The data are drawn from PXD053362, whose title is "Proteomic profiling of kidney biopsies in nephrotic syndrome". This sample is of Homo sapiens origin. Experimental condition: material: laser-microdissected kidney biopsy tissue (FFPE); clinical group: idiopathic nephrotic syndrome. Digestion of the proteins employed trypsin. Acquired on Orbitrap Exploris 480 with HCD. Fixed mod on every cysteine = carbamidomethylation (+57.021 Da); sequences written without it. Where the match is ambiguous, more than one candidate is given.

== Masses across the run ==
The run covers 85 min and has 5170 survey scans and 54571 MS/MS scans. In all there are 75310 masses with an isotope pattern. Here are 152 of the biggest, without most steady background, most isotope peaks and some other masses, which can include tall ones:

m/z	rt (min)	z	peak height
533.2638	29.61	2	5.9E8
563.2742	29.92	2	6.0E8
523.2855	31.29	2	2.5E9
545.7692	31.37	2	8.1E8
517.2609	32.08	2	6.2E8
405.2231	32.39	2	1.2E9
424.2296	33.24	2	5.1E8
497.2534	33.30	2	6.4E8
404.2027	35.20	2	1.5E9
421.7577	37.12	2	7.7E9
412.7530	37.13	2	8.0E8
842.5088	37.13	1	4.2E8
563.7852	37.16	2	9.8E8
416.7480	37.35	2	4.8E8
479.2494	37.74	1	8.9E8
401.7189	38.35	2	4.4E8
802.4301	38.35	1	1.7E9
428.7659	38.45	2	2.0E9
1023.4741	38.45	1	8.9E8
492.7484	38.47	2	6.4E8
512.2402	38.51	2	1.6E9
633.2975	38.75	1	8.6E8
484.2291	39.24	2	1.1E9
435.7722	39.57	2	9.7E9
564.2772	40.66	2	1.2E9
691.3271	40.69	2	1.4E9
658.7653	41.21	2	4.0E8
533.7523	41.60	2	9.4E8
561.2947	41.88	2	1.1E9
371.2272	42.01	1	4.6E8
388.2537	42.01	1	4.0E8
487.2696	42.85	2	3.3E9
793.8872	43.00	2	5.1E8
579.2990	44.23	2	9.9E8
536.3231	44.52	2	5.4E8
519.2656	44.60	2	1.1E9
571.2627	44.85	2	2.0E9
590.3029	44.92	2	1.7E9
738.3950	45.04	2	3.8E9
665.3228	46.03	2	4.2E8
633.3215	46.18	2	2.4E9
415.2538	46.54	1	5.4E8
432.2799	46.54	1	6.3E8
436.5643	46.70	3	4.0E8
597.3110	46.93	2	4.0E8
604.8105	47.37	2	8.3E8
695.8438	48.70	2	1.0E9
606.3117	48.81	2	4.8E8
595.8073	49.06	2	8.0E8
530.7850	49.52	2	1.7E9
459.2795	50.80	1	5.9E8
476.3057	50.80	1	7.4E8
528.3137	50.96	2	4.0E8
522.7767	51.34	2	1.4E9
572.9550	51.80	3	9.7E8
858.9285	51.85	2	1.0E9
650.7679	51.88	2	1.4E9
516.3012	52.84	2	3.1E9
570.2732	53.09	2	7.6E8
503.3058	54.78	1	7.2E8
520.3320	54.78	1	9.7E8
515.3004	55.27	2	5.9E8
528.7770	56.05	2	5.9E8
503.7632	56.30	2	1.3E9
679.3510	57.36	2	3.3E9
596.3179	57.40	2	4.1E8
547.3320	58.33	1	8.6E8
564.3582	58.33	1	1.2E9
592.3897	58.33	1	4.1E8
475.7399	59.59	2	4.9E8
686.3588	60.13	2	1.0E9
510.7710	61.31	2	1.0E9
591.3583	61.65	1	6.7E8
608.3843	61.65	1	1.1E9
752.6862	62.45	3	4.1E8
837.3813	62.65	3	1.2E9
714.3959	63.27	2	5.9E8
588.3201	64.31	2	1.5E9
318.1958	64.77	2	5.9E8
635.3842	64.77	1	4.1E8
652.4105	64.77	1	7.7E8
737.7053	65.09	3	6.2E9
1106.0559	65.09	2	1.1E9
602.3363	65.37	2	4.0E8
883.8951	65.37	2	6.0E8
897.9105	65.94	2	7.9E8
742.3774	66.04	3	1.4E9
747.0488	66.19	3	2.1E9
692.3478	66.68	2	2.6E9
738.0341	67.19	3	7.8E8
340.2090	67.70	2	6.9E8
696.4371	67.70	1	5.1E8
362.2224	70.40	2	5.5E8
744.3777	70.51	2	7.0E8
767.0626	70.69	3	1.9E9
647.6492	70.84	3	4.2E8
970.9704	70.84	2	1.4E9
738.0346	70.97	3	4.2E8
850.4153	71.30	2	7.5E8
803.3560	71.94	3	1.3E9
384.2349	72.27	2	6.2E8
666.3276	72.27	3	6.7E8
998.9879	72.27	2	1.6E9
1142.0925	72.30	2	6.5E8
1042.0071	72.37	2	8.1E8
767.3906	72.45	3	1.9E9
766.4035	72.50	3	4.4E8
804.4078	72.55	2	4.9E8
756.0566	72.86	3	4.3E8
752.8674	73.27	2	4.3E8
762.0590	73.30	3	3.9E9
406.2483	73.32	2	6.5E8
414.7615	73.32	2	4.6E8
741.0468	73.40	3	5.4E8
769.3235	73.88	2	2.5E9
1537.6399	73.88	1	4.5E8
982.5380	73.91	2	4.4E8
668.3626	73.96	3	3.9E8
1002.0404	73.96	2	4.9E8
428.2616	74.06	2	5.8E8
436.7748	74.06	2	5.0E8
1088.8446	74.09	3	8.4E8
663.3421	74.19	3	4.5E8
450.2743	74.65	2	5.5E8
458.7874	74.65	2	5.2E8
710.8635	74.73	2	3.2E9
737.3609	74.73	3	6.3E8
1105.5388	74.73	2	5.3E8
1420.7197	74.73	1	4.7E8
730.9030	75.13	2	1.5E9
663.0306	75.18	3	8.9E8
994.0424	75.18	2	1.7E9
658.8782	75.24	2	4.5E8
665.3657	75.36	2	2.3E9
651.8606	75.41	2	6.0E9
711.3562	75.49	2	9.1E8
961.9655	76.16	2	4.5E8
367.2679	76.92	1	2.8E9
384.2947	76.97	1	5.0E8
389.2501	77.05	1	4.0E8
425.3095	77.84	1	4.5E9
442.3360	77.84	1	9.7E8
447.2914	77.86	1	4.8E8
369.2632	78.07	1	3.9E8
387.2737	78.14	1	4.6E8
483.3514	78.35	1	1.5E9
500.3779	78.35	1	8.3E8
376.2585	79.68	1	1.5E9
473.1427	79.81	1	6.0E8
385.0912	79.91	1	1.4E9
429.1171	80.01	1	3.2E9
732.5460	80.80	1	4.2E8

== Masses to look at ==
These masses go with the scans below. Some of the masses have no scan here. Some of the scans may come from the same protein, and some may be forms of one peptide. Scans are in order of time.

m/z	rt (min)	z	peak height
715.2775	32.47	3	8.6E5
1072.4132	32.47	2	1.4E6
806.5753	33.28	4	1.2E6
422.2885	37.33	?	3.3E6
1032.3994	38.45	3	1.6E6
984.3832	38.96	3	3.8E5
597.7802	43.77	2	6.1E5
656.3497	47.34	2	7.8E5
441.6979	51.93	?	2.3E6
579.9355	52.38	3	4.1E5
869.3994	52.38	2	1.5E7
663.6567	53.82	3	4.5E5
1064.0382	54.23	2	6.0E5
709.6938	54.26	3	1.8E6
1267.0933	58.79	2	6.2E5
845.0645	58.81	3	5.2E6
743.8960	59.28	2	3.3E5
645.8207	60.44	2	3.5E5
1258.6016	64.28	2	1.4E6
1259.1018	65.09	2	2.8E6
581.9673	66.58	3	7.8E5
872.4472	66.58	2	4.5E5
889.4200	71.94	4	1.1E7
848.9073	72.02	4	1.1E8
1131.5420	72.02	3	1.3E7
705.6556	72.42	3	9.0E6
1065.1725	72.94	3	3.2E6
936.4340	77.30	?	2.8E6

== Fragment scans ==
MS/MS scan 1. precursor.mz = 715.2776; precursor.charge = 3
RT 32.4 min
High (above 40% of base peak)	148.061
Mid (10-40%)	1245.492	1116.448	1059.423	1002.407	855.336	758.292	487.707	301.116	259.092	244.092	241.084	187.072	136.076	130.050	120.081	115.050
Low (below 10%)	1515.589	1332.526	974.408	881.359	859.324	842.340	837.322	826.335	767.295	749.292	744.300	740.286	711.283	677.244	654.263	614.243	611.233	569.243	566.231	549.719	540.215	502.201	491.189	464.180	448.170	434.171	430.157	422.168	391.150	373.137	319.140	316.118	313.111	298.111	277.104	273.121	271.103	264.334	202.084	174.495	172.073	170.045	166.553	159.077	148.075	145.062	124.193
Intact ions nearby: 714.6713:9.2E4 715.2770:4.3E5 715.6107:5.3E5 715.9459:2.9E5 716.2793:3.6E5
Ions assigned: b2+ 115.050, immonium F 120.081, y1-H2O+ 130.050, immonium Y 136.076, int GS 145.062, y1+ 148.061, int GE-CO 159.077, int GGG 172.073, int GE 187.072, b3+ 202.084, int GGE 244.092, y2-H2O+ 259.092, y2+ 277.104, int GGGE 301.116, y3-H2O+ 316.118, int GFGG 319.140, y4-H2O+ 373.137, y4+ 391.150, y5-H2O+ 430.157, y5+ 448.170, b7+ 540.215, b15-H2O++ 549.719, y6+ 611.233, b16-H2O++ 614.243, b9+ 654.263, b10+ 711.283, b20-H2O++ 758.292, b20++ 767.295, b12-H2O+ 837.322, b12+ 855.336, a13+ 974.408, b13+ 1002.407, b14+ 1059.423, b15+ 1116.448, b16+ 1245.492, b17+ 1332.526, b20-H2O+ 1515.589
Match: GGSGGSHGGGSGFGGESGGSYGGGEE
Confidence in the match: confident, 99%
From: Keratin, type I cytoskeletal 9 (KRT9, P35527) (or a close relative), a common contaminant

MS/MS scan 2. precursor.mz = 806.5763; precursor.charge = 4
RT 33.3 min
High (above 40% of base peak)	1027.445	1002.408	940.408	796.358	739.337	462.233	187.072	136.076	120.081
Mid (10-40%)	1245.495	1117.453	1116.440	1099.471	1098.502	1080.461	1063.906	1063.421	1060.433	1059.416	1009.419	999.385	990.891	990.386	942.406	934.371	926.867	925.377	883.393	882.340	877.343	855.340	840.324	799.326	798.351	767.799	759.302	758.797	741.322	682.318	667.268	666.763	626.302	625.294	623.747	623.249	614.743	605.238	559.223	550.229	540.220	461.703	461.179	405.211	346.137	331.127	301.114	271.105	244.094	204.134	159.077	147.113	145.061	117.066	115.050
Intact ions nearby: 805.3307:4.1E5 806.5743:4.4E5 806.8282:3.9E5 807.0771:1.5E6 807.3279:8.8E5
Compared with scan 1, this peptide measures about 1079.47 Da heavier. Shared peaks include that scan's b2+, b7+, b12+, b13+, b14+, b15+ and b16+.
Ions assigned: b2+ 115.050, int GS-CO 117.066, immonium F 120.081, immonium Y 136.076, int GS 145.061, y1+ 147.113, int AS 159.077, int GE 187.072, y2+ 204.134, int GGE 244.094, int GGGE 301.114, int GGES 331.127, y5+ 405.211, y12-H2O++ 461.703, y6+ 462.233, b7+ 540.220, b16++ 623.249, b16++ M+1 623.747, y7+ 625.294, b17++ 666.763, b17++ M+1 667.268, y8+ 682.318, y9+ 739.337, y10+ 796.358, b12+ 855.340, b22++ 877.343, y11+ 883.393, b24-H2O++ 925.377, b24++ 934.371, y12+ 940.408, b13+ 1002.408, y13-H2O+ 1009.419, y13+ 1027.445, b14+ 1059.416, b26++ 1063.421, y14-H2O+ 1080.461, y14+ 1098.502, b15+ 1116.440, b15+ M+1 1117.453, b16+ 1245.495
Match: GGSGGSHGGGSGFGGESGGSYGGGEEASGSGGGYGGGSGK
Confidence in the match: confident, 99%
From: Keratin, type I cytoskeletal 9 (KRT9, P35527) (or a close relative), a common contaminant

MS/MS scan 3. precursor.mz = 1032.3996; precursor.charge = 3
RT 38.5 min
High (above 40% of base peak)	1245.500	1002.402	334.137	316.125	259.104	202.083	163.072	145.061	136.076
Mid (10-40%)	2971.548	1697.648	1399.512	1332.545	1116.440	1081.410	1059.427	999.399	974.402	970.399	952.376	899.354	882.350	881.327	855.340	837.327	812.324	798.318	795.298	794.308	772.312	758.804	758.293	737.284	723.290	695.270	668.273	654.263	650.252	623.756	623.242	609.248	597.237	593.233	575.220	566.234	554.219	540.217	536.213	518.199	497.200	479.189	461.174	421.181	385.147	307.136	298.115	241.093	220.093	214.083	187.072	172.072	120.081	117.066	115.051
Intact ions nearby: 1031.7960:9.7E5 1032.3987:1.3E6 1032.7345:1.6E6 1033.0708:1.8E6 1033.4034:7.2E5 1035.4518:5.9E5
Against scan 2, the neutral mass is about 128.10 Da lighter. Shared peaks include scan 2's b2+, b7+, b12+, b13+, b14+, b15+, b16+ and b16++. Moved by the same mass: scan 2's y6+ to 334.137 (y5+ here), y7+ to 497.200 (y6+ here), y8+ to 554.219 (y7+ here), y10+ to 668.273 (y9+ here), y12+ to 812.324 (y11+ here).
Ions assigned: b2+ 115.051, immonium F 120.081, immonium Y 136.076, y2-H2O+ 145.061, y2+ 163.072, int GGG 172.072, int GE 187.072, b3+ 202.083, y3+ 220.093, b4-H2O+ 241.093, b4+ 259.104, b5-H2O+ 298.115, b5+ 316.125, y5+ 334.137, b6-H2O+ 385.147, y6-H2O+ 479.189, y6+ 497.200, y7-H2O+ 536.213, b7+ 540.217, y7+ 554.219, y8-H2O+ 593.233, b8+ 597.237, b16++ 623.242, y9-H2O+ 650.252, b9+ 654.263, y9+ 668.273, b18++ 695.270, y10-H2O+ 737.284, b20-H2O++ 758.293, y11-H2O+ 794.308, b11+ 798.318, y11+ 812.324, b12-H2O+ 837.327, b12+ 855.340, y12-H2O+ 881.327, y12+ 899.354, y13-H2O+ 952.376, y13+ 970.399, b13+ 1002.402, b14+ 1059.427, y14-H2O+ 1081.410, b15+ 1116.440, b16+ 1245.500, b17+ 1332.545
Match: GGSGGSHGGGSGFGGESGGSYGGGEEASGSGGGYGGGSG
Confidence in the match: confident, 99%
From: Keratin, type I cytoskeletal 9 (KRT9, P35527) (or a close relative), a common contaminant

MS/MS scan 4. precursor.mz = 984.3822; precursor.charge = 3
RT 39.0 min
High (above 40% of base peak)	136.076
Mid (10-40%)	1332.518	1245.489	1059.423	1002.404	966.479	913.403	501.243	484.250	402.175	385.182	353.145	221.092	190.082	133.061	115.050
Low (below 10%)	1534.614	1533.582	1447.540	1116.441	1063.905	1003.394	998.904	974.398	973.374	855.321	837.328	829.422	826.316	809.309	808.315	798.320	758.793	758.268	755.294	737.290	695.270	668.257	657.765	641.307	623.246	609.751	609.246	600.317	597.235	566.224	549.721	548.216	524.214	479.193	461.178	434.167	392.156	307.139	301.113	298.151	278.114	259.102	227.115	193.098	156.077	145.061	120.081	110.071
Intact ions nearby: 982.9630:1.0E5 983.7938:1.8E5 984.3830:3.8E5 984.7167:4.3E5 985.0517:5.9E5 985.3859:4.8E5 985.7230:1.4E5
Against scan 3, the neutral mass is about 144.05 Da lighter. The peaks in common include that scan's b12+, b13+, b14+, b15+, b16+, b16++, b17+ and b18++. Moved by the same mass: that scan's y5+ to 190.082 (y3+ here), y6+ to 353.145 (y4+ here), y9+ to 524.214 (y7+ here), y11+ to 668.257 (y9+ here), y12+ to 755.294 (y10+ here).
Ions assigned: immonium H 110.071, b2+ 115.050, immonium F 120.081, y2+ 133.061, immonium Y 136.076, int GS 145.061, y3+ 190.082, int YG-CO 193.098, int YG 221.092, b4+ 259.102, int YGG 278.114, int GGGE 301.113, y4+ 353.145, y7+ 524.214, b15-H2O++ 549.721, b8+ 597.235, b16++ 623.246, b17-H2O++ 657.765, y9+ 668.257, b18++ 695.270, y10-H2O+ 737.290, y10+ 755.294, b11+ 798.320, y11-H2O+ 808.315, b12-H2O+ 837.328, b12+ 855.321, b13+ 1002.404, b14+ 1059.423, b15+ 1116.441, b16+ 1245.489, b17+ 1332.518, y36++ 1447.540, b20+ 1533.582
Match: GGSGGSHGGGSGFGGESGGSYGGGEEASGSGGGYGGG
Confidence in the match: confident, 99%
From: Keratin, type I cytoskeletal 9 (KRT9, P35527) (or a close relative), a common contaminant

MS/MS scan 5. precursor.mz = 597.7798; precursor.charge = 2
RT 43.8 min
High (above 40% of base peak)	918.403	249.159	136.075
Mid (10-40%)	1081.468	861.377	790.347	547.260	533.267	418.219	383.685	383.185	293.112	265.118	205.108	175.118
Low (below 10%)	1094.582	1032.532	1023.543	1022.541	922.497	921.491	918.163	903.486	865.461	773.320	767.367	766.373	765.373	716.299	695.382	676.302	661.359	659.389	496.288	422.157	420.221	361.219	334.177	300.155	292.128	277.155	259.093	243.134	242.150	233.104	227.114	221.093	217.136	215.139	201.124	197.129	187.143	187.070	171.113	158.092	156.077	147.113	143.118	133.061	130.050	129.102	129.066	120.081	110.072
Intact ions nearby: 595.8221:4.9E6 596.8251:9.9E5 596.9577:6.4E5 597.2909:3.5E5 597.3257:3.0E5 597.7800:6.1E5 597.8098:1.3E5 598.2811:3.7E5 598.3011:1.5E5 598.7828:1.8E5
Ions assigned: int GA 129.066, immonium Y 136.075, y1-NH3+ 158.092, y1+ 175.118, int EG 187.070, int YG 221.093, a2+ 249.159, int EE 259.093, b2+ 277.155, int YGA 292.128, b3+ 334.177, y3+ 418.219, y4+ 547.260, y5+ 676.302, y6-NH3+ 773.320, y6+ 790.347, y7+ 861.377, y8+ 918.403, y9+ 1081.468
Match: LYGANEEGWR
Confidence in the match: confident, 99%
From: Cathepsin L2 (CTSV, O60911)

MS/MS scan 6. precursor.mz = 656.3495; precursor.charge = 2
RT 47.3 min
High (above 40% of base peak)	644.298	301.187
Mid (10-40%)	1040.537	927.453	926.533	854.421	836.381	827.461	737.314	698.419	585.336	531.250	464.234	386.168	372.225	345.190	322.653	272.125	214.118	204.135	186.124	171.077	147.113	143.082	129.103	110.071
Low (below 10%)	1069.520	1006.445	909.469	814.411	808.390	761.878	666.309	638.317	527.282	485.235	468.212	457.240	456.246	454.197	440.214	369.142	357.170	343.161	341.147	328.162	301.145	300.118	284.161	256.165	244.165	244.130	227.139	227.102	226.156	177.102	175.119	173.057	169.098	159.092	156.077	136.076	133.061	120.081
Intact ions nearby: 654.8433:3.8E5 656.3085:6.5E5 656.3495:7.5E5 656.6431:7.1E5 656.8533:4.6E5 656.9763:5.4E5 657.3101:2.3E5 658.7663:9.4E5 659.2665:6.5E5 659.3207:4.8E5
Ions assigned: y1-H2O+ 129.103, y1+ 147.113, b2+ 173.057, y2-H2O+ 186.124, y2+ 204.135, a3+ 244.130, b3+ 272.125, y3-NH3+ 284.161, y3+ 301.187, int NVE 343.161, b4-NH3+ 369.142, y4+ 372.225, b4+ 386.168, int NVEI 456.246, a5+ 457.240, b5-NH3+ 468.212, b5+ 485.235, y6+ 585.336, y7+ 698.419, y8+ 827.461, y9+ 926.533
Match: GDVNVEINVAPGK
Confidence in the match: confident, 99%
From: Keratin, type I cytoskeletal 9 (KRT9, P35527) (or a close relative), a common contaminant

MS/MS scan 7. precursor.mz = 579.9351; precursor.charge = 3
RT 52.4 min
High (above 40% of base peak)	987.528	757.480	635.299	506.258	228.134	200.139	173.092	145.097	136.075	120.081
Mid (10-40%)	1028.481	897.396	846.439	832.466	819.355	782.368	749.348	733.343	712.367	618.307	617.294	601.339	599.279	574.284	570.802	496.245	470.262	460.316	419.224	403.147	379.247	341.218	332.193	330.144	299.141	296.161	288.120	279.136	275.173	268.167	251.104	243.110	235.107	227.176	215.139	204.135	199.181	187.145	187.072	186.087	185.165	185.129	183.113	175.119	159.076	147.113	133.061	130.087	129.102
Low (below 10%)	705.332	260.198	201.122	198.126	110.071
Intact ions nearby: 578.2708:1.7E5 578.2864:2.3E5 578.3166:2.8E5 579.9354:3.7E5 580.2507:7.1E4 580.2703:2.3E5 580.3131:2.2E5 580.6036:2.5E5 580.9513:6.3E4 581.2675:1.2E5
Ions assigned: immonium F 120.081, y1-H2O+ 129.102, y1-NH3+ 130.087, y1+ 147.113, int GAG 186.087, a2+ 200.139, y2+ 204.135, b2+ 228.134, int GGQ 243.110, y3+ 275.173, y4+ 332.193, b3+ 341.218, y5+ 419.224, b4+ 470.262, y6+ 506.258, y7-H2O+ 617.294, y7+ 635.299, b7+ 712.367, y8+ 782.368, y9+ 897.396
Match: NLLEGGQEDFESSGAGK
Confidence in the match: confident, 99%
From: Keratin, type I cytoskeletal 9 (KRT9, P35527) (or a close relative), a common contaminant

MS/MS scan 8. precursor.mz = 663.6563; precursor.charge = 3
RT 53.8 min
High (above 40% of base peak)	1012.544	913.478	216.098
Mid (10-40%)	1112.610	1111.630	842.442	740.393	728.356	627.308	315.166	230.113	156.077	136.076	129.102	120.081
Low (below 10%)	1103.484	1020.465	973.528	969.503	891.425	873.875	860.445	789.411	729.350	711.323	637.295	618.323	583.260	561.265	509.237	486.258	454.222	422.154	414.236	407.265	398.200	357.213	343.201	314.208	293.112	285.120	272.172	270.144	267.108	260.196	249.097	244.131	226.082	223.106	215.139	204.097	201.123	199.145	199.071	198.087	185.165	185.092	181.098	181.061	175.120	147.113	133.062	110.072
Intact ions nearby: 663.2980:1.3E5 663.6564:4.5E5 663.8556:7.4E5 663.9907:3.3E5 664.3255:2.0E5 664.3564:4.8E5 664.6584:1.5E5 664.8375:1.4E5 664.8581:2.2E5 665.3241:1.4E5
Ions assigned: immonium H 110.072, immonium Y 136.076, y1+ 156.077, b2+ 244.131, y2-H2O+ 267.108, y2+ 285.120, int TQI 343.201, b3+ 357.213, y3+ 398.200, b4+ 486.258, y4-NH3+ 509.237, b9++ 561.265, y5+ 627.308, b6-NH3+ 711.323, b6+ 728.356, y6+ 740.393, b7+ 891.425, y8+ 969.503, b8+ 1020.465
Match: KDIENQYETQITQIEH
Confidence in the match: confident, 99%
From: Keratin, type I cytoskeletal 9 (KRT9, P35527) (or a close relative), a common contaminant

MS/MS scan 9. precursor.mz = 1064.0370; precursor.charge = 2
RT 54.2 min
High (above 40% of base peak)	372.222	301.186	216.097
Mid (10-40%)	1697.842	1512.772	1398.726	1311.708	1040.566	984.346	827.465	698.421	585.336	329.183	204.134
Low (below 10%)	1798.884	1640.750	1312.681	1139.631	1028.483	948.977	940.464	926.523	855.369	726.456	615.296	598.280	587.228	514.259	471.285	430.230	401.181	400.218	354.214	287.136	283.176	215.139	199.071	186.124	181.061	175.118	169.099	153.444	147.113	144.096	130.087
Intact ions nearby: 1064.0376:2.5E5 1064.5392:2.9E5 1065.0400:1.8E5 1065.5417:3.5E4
Against scan 6, this peptide measures about 815.37 Da heavier. Shared peaks include that scan's y1+, y2+, y3+, y4+, y6+, y7+, y8+ and y9+.
Ions assigned: y1-NH3+ 130.087, y1+ 147.113, y2-H2O+ 186.124, b2-NH3+ 199.071, y2+ 204.134, int LT 215.139, b2+ 216.097, y3-H2O+ 283.176, int TGQ 287.136, y3+ 301.186, b3+ 329.183, y4-H2O+ 354.214, y4+ 372.222, int QLTG 400.218, b4+ 430.230, y5+ 471.285, y6+ 585.336, b6-NH3+ 598.280, y7+ 698.421, y8+ 827.465, y9+ 926.523, y10+ 1040.566, y11+ 1139.631, y13+ 1311.708, y14+ 1398.726, y15+ 1512.772, y17+ 1697.842, y18+ 1798.884
Match: SQLTGQNSGDVNVEINVAPGK
Confidence in the match: confident, 99%
From: Keratin, type I cytoskeletal 9 (KRT9, P35527) (or a close relative), a common contaminant

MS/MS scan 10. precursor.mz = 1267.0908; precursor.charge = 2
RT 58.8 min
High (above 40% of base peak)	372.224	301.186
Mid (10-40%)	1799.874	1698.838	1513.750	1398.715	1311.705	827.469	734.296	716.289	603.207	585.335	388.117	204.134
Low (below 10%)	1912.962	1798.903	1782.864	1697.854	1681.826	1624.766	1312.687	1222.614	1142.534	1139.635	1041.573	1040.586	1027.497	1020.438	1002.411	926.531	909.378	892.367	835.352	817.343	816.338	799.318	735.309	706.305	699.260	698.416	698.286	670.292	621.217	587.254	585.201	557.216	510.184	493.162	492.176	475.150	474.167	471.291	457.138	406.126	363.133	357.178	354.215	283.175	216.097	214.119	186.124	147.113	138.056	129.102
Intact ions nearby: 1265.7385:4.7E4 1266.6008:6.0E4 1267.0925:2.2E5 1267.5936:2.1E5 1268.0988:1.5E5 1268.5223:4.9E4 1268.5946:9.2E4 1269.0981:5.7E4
Compared with scan 9, the neutral mass is about 406.11 Da heavier. The peaks in common include that scan's y6+, y7+, y8+, y9+, y10+, y11+, y13+ and y14+.
Ions assigned: y1-H2O+ 129.102, y1+ 147.113, y2-H2O+ 186.124, y2+ 204.134, int VN 214.119, int SQ 216.097, y3-H2O+ 283.175, y3+ 301.186, y4-H2O+ 354.215, int EIN 357.178, int M(ox)SQ 363.133, y4+ 372.224, b3-H2O+ 388.117, b3+ 406.126, y5+ 471.291, b4-H2O+ 475.150, int EM(ox)SQ 492.176, b4+ 493.162, b5-CH4SO+ 557.216, y6+ 585.335, b5-H2O+ 603.207, b5+ 621.217, y7+ 698.416, a6+ 706.305, b6-H2O+ 716.289, b6+ 734.296, b7-H2O+ 817.343, y8+ 827.469, b7+ 835.352, b8+ 892.367, y9+ 926.531, b9-H2O+ 1002.411, b9+ 1020.438, y10+ 1040.586, y11+ 1139.635, y13+ 1311.705, y14+ 1398.715, y15+ 1513.750, y16-NH3+ 1624.766, y17-NH3+ 1681.826, y17+ 1698.838, y18-NH3+ 1782.864, y18+ 1799.874, y19+ 1912.962
Match: EEM(ox)SQLTGQN(deam)SGDVNVEINVAPGK
Confidence in the match: confident, 99%
From: Keratin, type I cytoskeletal 9 (KRT9, P35527) (or a close relative), a common contaminant

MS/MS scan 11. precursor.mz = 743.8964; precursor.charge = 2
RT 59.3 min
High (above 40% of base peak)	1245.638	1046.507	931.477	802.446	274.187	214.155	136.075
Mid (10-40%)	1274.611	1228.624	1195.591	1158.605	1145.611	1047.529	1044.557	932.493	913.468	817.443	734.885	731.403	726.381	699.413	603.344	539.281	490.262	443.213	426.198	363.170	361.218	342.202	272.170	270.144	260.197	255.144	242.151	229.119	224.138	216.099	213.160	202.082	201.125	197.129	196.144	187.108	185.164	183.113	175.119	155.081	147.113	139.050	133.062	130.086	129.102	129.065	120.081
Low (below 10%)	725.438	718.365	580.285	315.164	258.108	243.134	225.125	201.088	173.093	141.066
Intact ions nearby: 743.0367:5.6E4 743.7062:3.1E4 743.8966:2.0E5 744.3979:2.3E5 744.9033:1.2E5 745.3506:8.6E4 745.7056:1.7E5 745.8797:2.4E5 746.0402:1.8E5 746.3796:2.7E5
Ions assigned: int EA-CO 173.093, y1+ 175.119, int IS-H2O 183.113, int EA 201.088, int IS 201.125, int SN 202.082, a2+ 214.155, b2-H2O+ 224.138, b2-NH3+ 225.125, b2+ 242.151, int LE 243.134, y2+ 274.187, int ISN 315.164, b4-NH3+ 426.198, y4+ 490.262, b5-NH3+ 539.281, y5+ 603.344, y6+ 731.403, precursor-H2O++ 734.885, y7+ 802.446, y8-H2O+ 913.468, y8+ 931.477, y9+ 1044.557, y10+ 1158.605, b11-H2O+ 1195.591, y11-NH3+ 1228.624, y11+ 1245.638
Match: QISNLEAQITDVR
Confidence in the match: confident, 99%
From: Keratin, type I cytoskeletal 9 (KRT9, P35527) (or a close relative), a common contaminant

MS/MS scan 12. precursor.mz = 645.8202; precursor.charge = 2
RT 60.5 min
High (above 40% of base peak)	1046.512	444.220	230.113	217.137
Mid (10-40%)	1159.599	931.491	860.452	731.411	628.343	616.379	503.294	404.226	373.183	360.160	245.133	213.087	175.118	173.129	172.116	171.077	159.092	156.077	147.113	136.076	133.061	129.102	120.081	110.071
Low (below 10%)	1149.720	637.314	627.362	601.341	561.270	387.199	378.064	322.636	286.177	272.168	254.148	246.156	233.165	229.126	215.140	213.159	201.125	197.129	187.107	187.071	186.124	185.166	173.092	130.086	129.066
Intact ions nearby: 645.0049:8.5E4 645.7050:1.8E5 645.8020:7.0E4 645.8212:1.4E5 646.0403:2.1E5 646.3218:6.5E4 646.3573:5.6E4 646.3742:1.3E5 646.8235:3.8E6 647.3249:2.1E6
Ions assigned: y1+ 175.118, a2+ 217.137, int GTA 230.113, b2+ 245.133, y2+ 246.156, b3+ 360.160, y4-NH3+ 387.199, y4+ 404.226, y5+ 503.294, y6+ 616.379, precursor-NH3++ 637.314, y7+ 731.411, y8+ 860.452, y9+ 931.491, y10+ 1046.512, y11+ 1159.599
Match: MLDAEDIVGTAR
Confidence in the match: confident, 99%
From: Alpha-actinin-1 (ACTN1, P12814)

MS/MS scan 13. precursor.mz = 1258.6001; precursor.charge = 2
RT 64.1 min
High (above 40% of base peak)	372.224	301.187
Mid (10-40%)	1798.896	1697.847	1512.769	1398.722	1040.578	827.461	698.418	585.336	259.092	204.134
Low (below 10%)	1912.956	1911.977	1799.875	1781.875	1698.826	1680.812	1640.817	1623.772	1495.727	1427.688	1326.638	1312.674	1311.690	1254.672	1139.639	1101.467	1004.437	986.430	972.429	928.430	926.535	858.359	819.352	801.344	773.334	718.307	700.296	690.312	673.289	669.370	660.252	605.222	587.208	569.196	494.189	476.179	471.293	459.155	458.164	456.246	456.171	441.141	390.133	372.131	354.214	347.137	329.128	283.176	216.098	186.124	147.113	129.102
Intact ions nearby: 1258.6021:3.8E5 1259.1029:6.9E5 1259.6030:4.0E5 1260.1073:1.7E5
Against scan 9, this peptide measures about 389.13 Da heavier. Shared peaks include scan 9's y9+, y10+, y11+, y13+, y14+, y15+, y17+ and y18+. Shifted by that mass: scan 9's b2+ to 605.222 (b5+ here), b3+ to 718.307 (b6+ here), b4+ to 819.352 (b7+ here).
Ions assigned: y1-H2O+ 129.102, y1+ 147.113, y2-H2O+ 186.124, y2+ 204.134, int SQ 216.098, b2+ 259.092, y3-H2O+ 283.176, y3+ 301.187, int MSQ-H2O 329.128, int MSQ 347.137, y4-H2O+ 354.214, y4+ 372.224, b3+ 390.133, int NVEI 456.246, b4-H2O+ 459.155, y5+ 471.293, int EMSQ 476.179, y6+ 585.336, b5-H2O+ 587.208, b5+ 605.222, a6+ 690.312, y7+ 698.418, b6-H2O+ 700.296, b6+ 718.307, b7-H2O+ 801.344, b7+ 819.352, y8+ 827.461, b8-H2O+ 858.359, y9+ 926.535, b9-H2O+ 986.430, b9+ 1004.437, y10+ 1040.578, y11+ 1139.639, y12+ 1254.672, y13+ 1311.690, y14+ 1398.722, y15-NH3+ 1495.727, y15+ 1512.769, y16+ 1640.817, y17-NH3+ 1680.812, y17+ 1697.847, y18-NH3+ 1781.875, y18+ 1798.896, y19+ 1911.977
Match: EEMSQLTGQNSGDVNVEINVAPGK
Confidence in the match: confident, 99%
From: Keratin, type I cytoskeletal 9 (KRT9, P35527) (or a close relative), a common contaminant

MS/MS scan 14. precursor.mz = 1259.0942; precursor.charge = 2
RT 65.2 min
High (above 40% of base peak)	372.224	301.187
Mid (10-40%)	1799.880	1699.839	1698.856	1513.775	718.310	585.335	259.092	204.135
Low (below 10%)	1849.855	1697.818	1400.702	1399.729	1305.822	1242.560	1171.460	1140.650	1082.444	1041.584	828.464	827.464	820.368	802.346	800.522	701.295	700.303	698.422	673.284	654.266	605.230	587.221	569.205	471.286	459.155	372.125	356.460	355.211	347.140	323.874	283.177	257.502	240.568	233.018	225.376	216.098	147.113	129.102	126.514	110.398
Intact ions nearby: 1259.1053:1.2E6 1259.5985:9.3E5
Compared with scan 13, this peptide measures about 0.99 Da heavier. Recurring here: scan 13's b6+, y1+, y2+, y3+, y4+, y6+, y7+ and y8+. Moved by the same mass: that scan's y18+ to 1799.880.
Ions assigned: y1-H2O+ 129.102, y1+ 147.113, y2+ 204.135, int SQ 216.098, b2+ 259.092, y3-H2O+ 283.177, y3+ 301.187, int MSQ 347.140, b3-H2O+ 372.125, y4+ 372.224, b4-H2O+ 459.155, y6+ 585.335, b5-H2O+ 587.221, b5+ 605.230, y7+ 698.422, b6-H2O+ 700.303, b6+ 718.310, y8+ 827.464, y8+ M+1 828.464, y18+ 1799.880
Match: EEMSQLTGQNSGDVN(deam)VEINVAPGK
Confidence in the match: leaning, 75%
Also possible: EEMSQLTGQN(deam)SGDVNVEINVAPGK (doubtful, 15%)
From: Keratin, type I cytoskeletal 9 (KRT9, P35527) (or a close relative), a common contaminant

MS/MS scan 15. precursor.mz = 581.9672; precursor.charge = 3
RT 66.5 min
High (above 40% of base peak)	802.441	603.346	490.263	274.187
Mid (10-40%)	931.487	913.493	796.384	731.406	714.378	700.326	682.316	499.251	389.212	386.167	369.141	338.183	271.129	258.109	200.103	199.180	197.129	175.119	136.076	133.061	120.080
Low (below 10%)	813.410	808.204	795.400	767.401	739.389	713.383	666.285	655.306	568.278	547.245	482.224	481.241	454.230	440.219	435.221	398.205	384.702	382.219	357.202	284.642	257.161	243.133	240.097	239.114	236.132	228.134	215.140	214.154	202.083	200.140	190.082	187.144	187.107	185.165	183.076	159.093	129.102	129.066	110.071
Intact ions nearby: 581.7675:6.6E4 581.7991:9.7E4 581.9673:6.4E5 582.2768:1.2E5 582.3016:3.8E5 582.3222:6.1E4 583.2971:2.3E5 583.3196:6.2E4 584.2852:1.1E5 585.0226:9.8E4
Relative to scan 11, this peptide measures about 257.10 Da heavier. Recurring here: scan 11's y1+, y2+, y4+, y5+, y6+, y7+ and y8+. Shifted by that mass: that scan's b2+ to 499.251 (b4+ here).
Ions assigned: y1+ 175.119, int IT-CO 187.144, int IT-H2O 197.129, int AQ 200.103, int NL-CO 200.140, int SN 202.083, int IT 215.140, int NL 228.134, b2-H2O+ 240.097, int LE 243.133, y2-NH3+ 257.161, b2+ 258.109, y2+ 274.187, y6-H2O++ 357.202, b3-NH3+ 369.141, b3+ 386.167, y3+ 389.212, b4-H2O+ 481.241, b4-NH3+ 482.224, y4+ 490.263, b4+ 499.251, b5-H2O+ 568.278, y5+ 603.346, b6-H2O+ 682.316, b6+ 700.326, y6-NH3+ 714.378, y6+ 731.406, b7-H2O+ 795.400, b7-NH3+ 796.384, y7+ 802.441, b7+ 813.410, y8+ 931.487
Match: QEQISNLEAQITDVR
Confidence in the match: confident, 99%
From: Keratin, type I cytoskeletal 9 (KRT9, P35527) (or a close relative), a common contaminant

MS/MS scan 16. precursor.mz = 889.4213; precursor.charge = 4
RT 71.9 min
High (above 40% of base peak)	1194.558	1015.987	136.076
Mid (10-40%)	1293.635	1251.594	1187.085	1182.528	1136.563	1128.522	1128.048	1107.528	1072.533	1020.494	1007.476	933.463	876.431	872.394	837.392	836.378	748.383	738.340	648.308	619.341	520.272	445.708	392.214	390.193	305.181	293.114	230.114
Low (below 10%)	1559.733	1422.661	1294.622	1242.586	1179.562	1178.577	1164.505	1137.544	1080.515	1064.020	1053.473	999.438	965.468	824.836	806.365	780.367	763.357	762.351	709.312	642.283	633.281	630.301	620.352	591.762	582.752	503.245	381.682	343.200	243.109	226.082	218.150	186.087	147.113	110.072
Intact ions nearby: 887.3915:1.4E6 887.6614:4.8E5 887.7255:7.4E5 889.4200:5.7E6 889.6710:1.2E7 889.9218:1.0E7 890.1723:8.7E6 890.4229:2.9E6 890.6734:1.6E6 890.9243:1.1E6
Ions assigned: immonium H 110.072, immonium Y 136.076, y1+ 147.113, int GQ 186.087, y2+ 218.150, int TQ 230.114, int NQ 243.109, int YE 293.114, y3+ 305.181, int TQI 343.200, b5++ 381.682, y4+ 392.214, b6++ 445.708, y5-NH3+ 503.245, y5+ 520.272, b8-H2O++ 582.752, b8++ 591.762, y6+ 619.341, b4-H2O+ 630.301, b9-H2O++ 633.281, b9++ 642.283, b4+ 648.308, y7+ 748.383, b5+ 762.351, y15++ 780.367, y16-NH3++ 836.378, b6-H2O+ 872.394, y9+ 933.463, y18++ 965.468, y19-NH3++ 1007.476, y19++ 1015.987, y10+ 1020.494, b7+ 1053.473, y20-NH3++ 1064.020, y20++ 1072.533, y11+ 1107.528, y21-NH3++ 1128.048, y21++ 1136.563, b8-H2O+ 1164.505, y22-NH3++ 1178.577, b8+ 1182.528, y22++ 1187.085, y12+ 1194.558, y23-H2O++ 1242.586, y23++ 1251.594, y13+ 1293.635, y14+ 1422.661, y15+ 1559.733
Match: K(hex)DIENQYETQITQIEHEVSSSGQEVQSSAK
Confidence in the match: tentative, 55%
From: Keratin, type I cytoskeletal 9 (KRT9, P35527) (or a close relative), a common contaminant, if the peptide is right

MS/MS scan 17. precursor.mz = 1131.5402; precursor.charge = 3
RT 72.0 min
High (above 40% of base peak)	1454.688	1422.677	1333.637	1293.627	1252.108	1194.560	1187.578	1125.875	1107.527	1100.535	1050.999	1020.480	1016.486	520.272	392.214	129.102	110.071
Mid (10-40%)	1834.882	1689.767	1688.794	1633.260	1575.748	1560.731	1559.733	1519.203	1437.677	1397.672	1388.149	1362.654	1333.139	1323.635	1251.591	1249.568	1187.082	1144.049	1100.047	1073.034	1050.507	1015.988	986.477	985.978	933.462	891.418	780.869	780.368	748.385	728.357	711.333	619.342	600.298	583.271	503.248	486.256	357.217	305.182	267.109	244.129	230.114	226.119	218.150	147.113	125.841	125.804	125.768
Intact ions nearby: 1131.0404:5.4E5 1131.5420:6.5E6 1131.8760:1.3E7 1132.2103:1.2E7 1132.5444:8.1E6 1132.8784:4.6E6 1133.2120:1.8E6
Compared with scan 8, this peptide measures about 1403.65 Da heavier. Shared peaks include scan 8's b2+, b3+, b4+, b6+ and b7+. Moved by the same mass: that scan's y1+ to 1559.733 (y15+ here).
Ions assigned: immonium H 110.071, y1-H2O+ 129.102, y1+ 147.113, y2+ 218.150, b2-H2O+ 226.119, int TQ 230.114, b2+ 244.129, int EH 267.109, y3+ 305.182, b3+ 357.217, y4+ 392.214, b4+ 486.256, y5-NH3+ 503.248, y5+ 520.272, b5-NH3+ 583.271, b5+ 600.298, y6+ 619.342, b6-NH3+ 711.333, b6+ 728.357, y7+ 748.385, y15++ 780.368, y15++ M+1 780.869, b7+ 891.418, y9+ 933.462, b16++ 985.978, b16++ M+1 986.477, y19++ 1015.988, y19++ M+1 1016.486, b17++ 1050.507, y11+ 1107.527, precursor-NH3+++ 1125.875, y12+ 1194.560, b10+ 1249.568, y23++ 1251.591, y13+ 1293.627, y24++ 1333.139, b11+ 1362.654, y25-H2O++ 1388.149, y14+ 1422.677, y15+ 1559.733, y15+ M+1 1560.731
Match: KDIENQYETQITQIEHEVSSSGQEVQSSAK
Confidence in the match: confident, 99%
From: Keratin, type I cytoskeletal 9 (KRT9, P35527) (or a close relative), a common contaminant

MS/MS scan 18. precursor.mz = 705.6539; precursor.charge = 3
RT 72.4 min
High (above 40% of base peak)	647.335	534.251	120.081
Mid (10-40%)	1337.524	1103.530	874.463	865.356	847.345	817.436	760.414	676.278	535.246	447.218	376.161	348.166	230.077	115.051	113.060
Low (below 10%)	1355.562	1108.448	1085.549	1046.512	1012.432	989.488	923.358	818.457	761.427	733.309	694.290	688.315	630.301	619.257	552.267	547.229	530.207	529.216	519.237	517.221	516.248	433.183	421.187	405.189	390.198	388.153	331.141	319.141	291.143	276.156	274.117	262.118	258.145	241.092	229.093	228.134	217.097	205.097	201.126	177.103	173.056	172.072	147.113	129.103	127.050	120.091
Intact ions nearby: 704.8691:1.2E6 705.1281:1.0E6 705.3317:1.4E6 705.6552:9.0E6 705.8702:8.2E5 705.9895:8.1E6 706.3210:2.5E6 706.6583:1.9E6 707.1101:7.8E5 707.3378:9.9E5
Ions assigned: b2+ 115.051, immonium F 120.081, b3+ 172.072, b4+ 229.093, b16+ 1012.432, b18-H2O+ 1108.448
Match: GGGGGGGGGGGGGRGGGGFHSGGNRGR selected as M+2
Confidence in the match: doubtful, 35%
Also possible: GGGGGGGGGGGGGRGGGGFHSGGN(deam)RGR selected as M+1 (doubtful, 10%)
From: rRNA 2'-O-methyltransferase fibrillarin (FBL, P22087), if the peptide is right

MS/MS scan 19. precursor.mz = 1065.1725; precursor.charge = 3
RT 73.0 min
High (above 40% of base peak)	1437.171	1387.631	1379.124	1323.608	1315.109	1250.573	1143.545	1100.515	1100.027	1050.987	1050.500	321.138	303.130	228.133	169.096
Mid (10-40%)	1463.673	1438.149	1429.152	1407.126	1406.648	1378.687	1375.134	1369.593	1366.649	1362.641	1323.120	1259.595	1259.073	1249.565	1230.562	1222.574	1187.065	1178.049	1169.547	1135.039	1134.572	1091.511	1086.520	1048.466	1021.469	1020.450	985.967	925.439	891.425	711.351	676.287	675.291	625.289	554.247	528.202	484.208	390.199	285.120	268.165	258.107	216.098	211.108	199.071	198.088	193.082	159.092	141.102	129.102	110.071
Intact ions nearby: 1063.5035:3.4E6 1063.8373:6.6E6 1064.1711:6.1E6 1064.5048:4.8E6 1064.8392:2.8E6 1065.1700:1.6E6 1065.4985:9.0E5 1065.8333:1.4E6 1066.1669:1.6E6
Against scan 17, this peptide measures about 199.10 Da lighter. Recurring here: scan 17's b7+, b10+, b11+, b16++ and b17++.
Ions assigned: immonium H 110.071, y2+ 193.082, int QS-H2O 198.088, int QS 216.098, int VQ 228.133, int QE 258.107, y3-H2O+ 303.130, y3+ 321.138, b10++ 625.289, b7+ 891.425, b16++ 985.967, b8+ 1020.450, b17++ 1050.500, b18-NH3++ 1091.511, b18++ 1100.027, b19-NH3++ 1135.039, b19++ 1143.545, b20-H2O++ 1178.049, b20++ 1187.065, b21++ 1230.562, b10+ 1249.565, b22-NH3++ 1250.573, b22++ 1259.073, b23++ 1323.120, b11+ 1362.641, b24-NH3++ 1379.124, b24++ 1387.631, b25++ 1437.171, b12+ 1463.673
Match: KDIENQYETQITQIEHEVSSSGQEVQSS
Confidence in the match: fairly confident, 90%
From: Keratin, type I cytoskeletal 9 (KRT9, P35527) (or a close relative), a common contaminant

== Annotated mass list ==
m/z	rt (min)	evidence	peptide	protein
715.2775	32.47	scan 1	GGSGGSHGGGSGFGGESGGSYGGGEE	KRT9 (or a close relative), a contaminant
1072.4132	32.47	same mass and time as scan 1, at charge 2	GGSGGSHGGGSGFGGESGGSYGGGEE	KRT9 (or a close relative), a contaminant
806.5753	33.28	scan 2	GGSGGSHGGGSGFGGESGGSYGGGEEASGSGGGYGGGSGK	KRT9 (or a close relative), a contaminant
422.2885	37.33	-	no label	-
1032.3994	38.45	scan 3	GGSGGSHGGGSGFGGESGGSYGGGEEASGSGGGYGGGSG	KRT9 (or a close relative), a contaminant
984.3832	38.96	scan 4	GGSGGSHGGGSGFGGESGGSYGGGEEASGSGGGYGGG	KRT9 (or a close relative), a contaminant
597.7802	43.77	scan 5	LYGANEEGWR	CTSV
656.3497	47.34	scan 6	GDVNVEINVAPGK	KRT9 (or a close relative), a contaminant
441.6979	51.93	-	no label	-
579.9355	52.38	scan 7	NLLEGGQEDFESSGAGK	KRT9 (or a close relative), a contaminant
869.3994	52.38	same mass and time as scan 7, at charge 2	NLLEGGQEDFESSGAGK	KRT9 (or a close relative), a contaminant
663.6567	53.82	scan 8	KDIENQYETQITQIEH	KRT9 (or a close relative), a contaminant
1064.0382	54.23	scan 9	SQLTGQNSGDVNVEINVAPGK	KRT9 (or a close relative), a contaminant
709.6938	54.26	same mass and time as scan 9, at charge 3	SQLTGQNSGDVNVEINVAPGK	KRT9 (or a close relative), a contaminant
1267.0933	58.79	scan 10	EEM(ox)SQLTGQN(deam)SGDVNVEINVAPGK	KRT9 (or a close relative), a contaminant
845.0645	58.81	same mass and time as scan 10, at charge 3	EEM(ox)SQLTGQN(deam)SGDVNVEINVAPGK	KRT9 (or a close relative), a contaminant
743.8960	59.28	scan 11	QISNLEAQITDVR	KRT9 (or a close relative), a contaminant
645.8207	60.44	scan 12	MLDAEDIVGTAR	ACTN1
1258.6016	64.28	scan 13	EEMSQLTGQNSGDVNVEINVAPGK	KRT9 (or a close relative), a contaminant
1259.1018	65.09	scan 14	EEMSQLTGQNSGDVN(deam)VEINVAPGK (site uncertain)	KRT9 (or a close relative), a contaminant
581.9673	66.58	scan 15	QEQISNLEAQITDVR	KRT9 (or a close relative), a contaminant
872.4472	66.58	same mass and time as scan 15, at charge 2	QEQISNLEAQITDVR	KRT9 (or a close relative), a contaminant
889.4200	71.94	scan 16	K(hex)DIENQYETQITQIEHEVSSSGQEVQSSAK (uncertain)	KRT9 (or a close relative), a contaminant, if the peptide is right
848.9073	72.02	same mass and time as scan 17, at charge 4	KDIENQYETQITQIEHEVSSSGQEVQSSAK	KRT9 (or a close relative), a contaminant
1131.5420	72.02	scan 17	KDIENQYETQITQIEHEVSSSGQEVQSSAK	KRT9 (or a close relative), a contaminant
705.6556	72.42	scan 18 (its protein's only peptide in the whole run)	GGGGGGGGGGGGGRGGGGFHSGGNRGR selected as M+2 (only a guess)	FBL, if the peptide is right (rests on one peptide)
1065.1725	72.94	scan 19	KDIENQYETQITQIEHEVSSSGQEVQSS	KRT9 (or a close relative), a contaminant
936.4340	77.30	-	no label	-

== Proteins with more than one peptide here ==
- Scans 1, 2, 3, 4, 6, 7, 8, 9, 10, 11, 13, 14, 15, 17 and 19: 13 peptides of Keratin, type I cytoskeletal 9 (KRT9, P35527), a common contaminant. These scans cover residues 294-317, 339-368, 413-427, 456-472 and 580-619 of its 623 residues. Scan 16 may belong here too.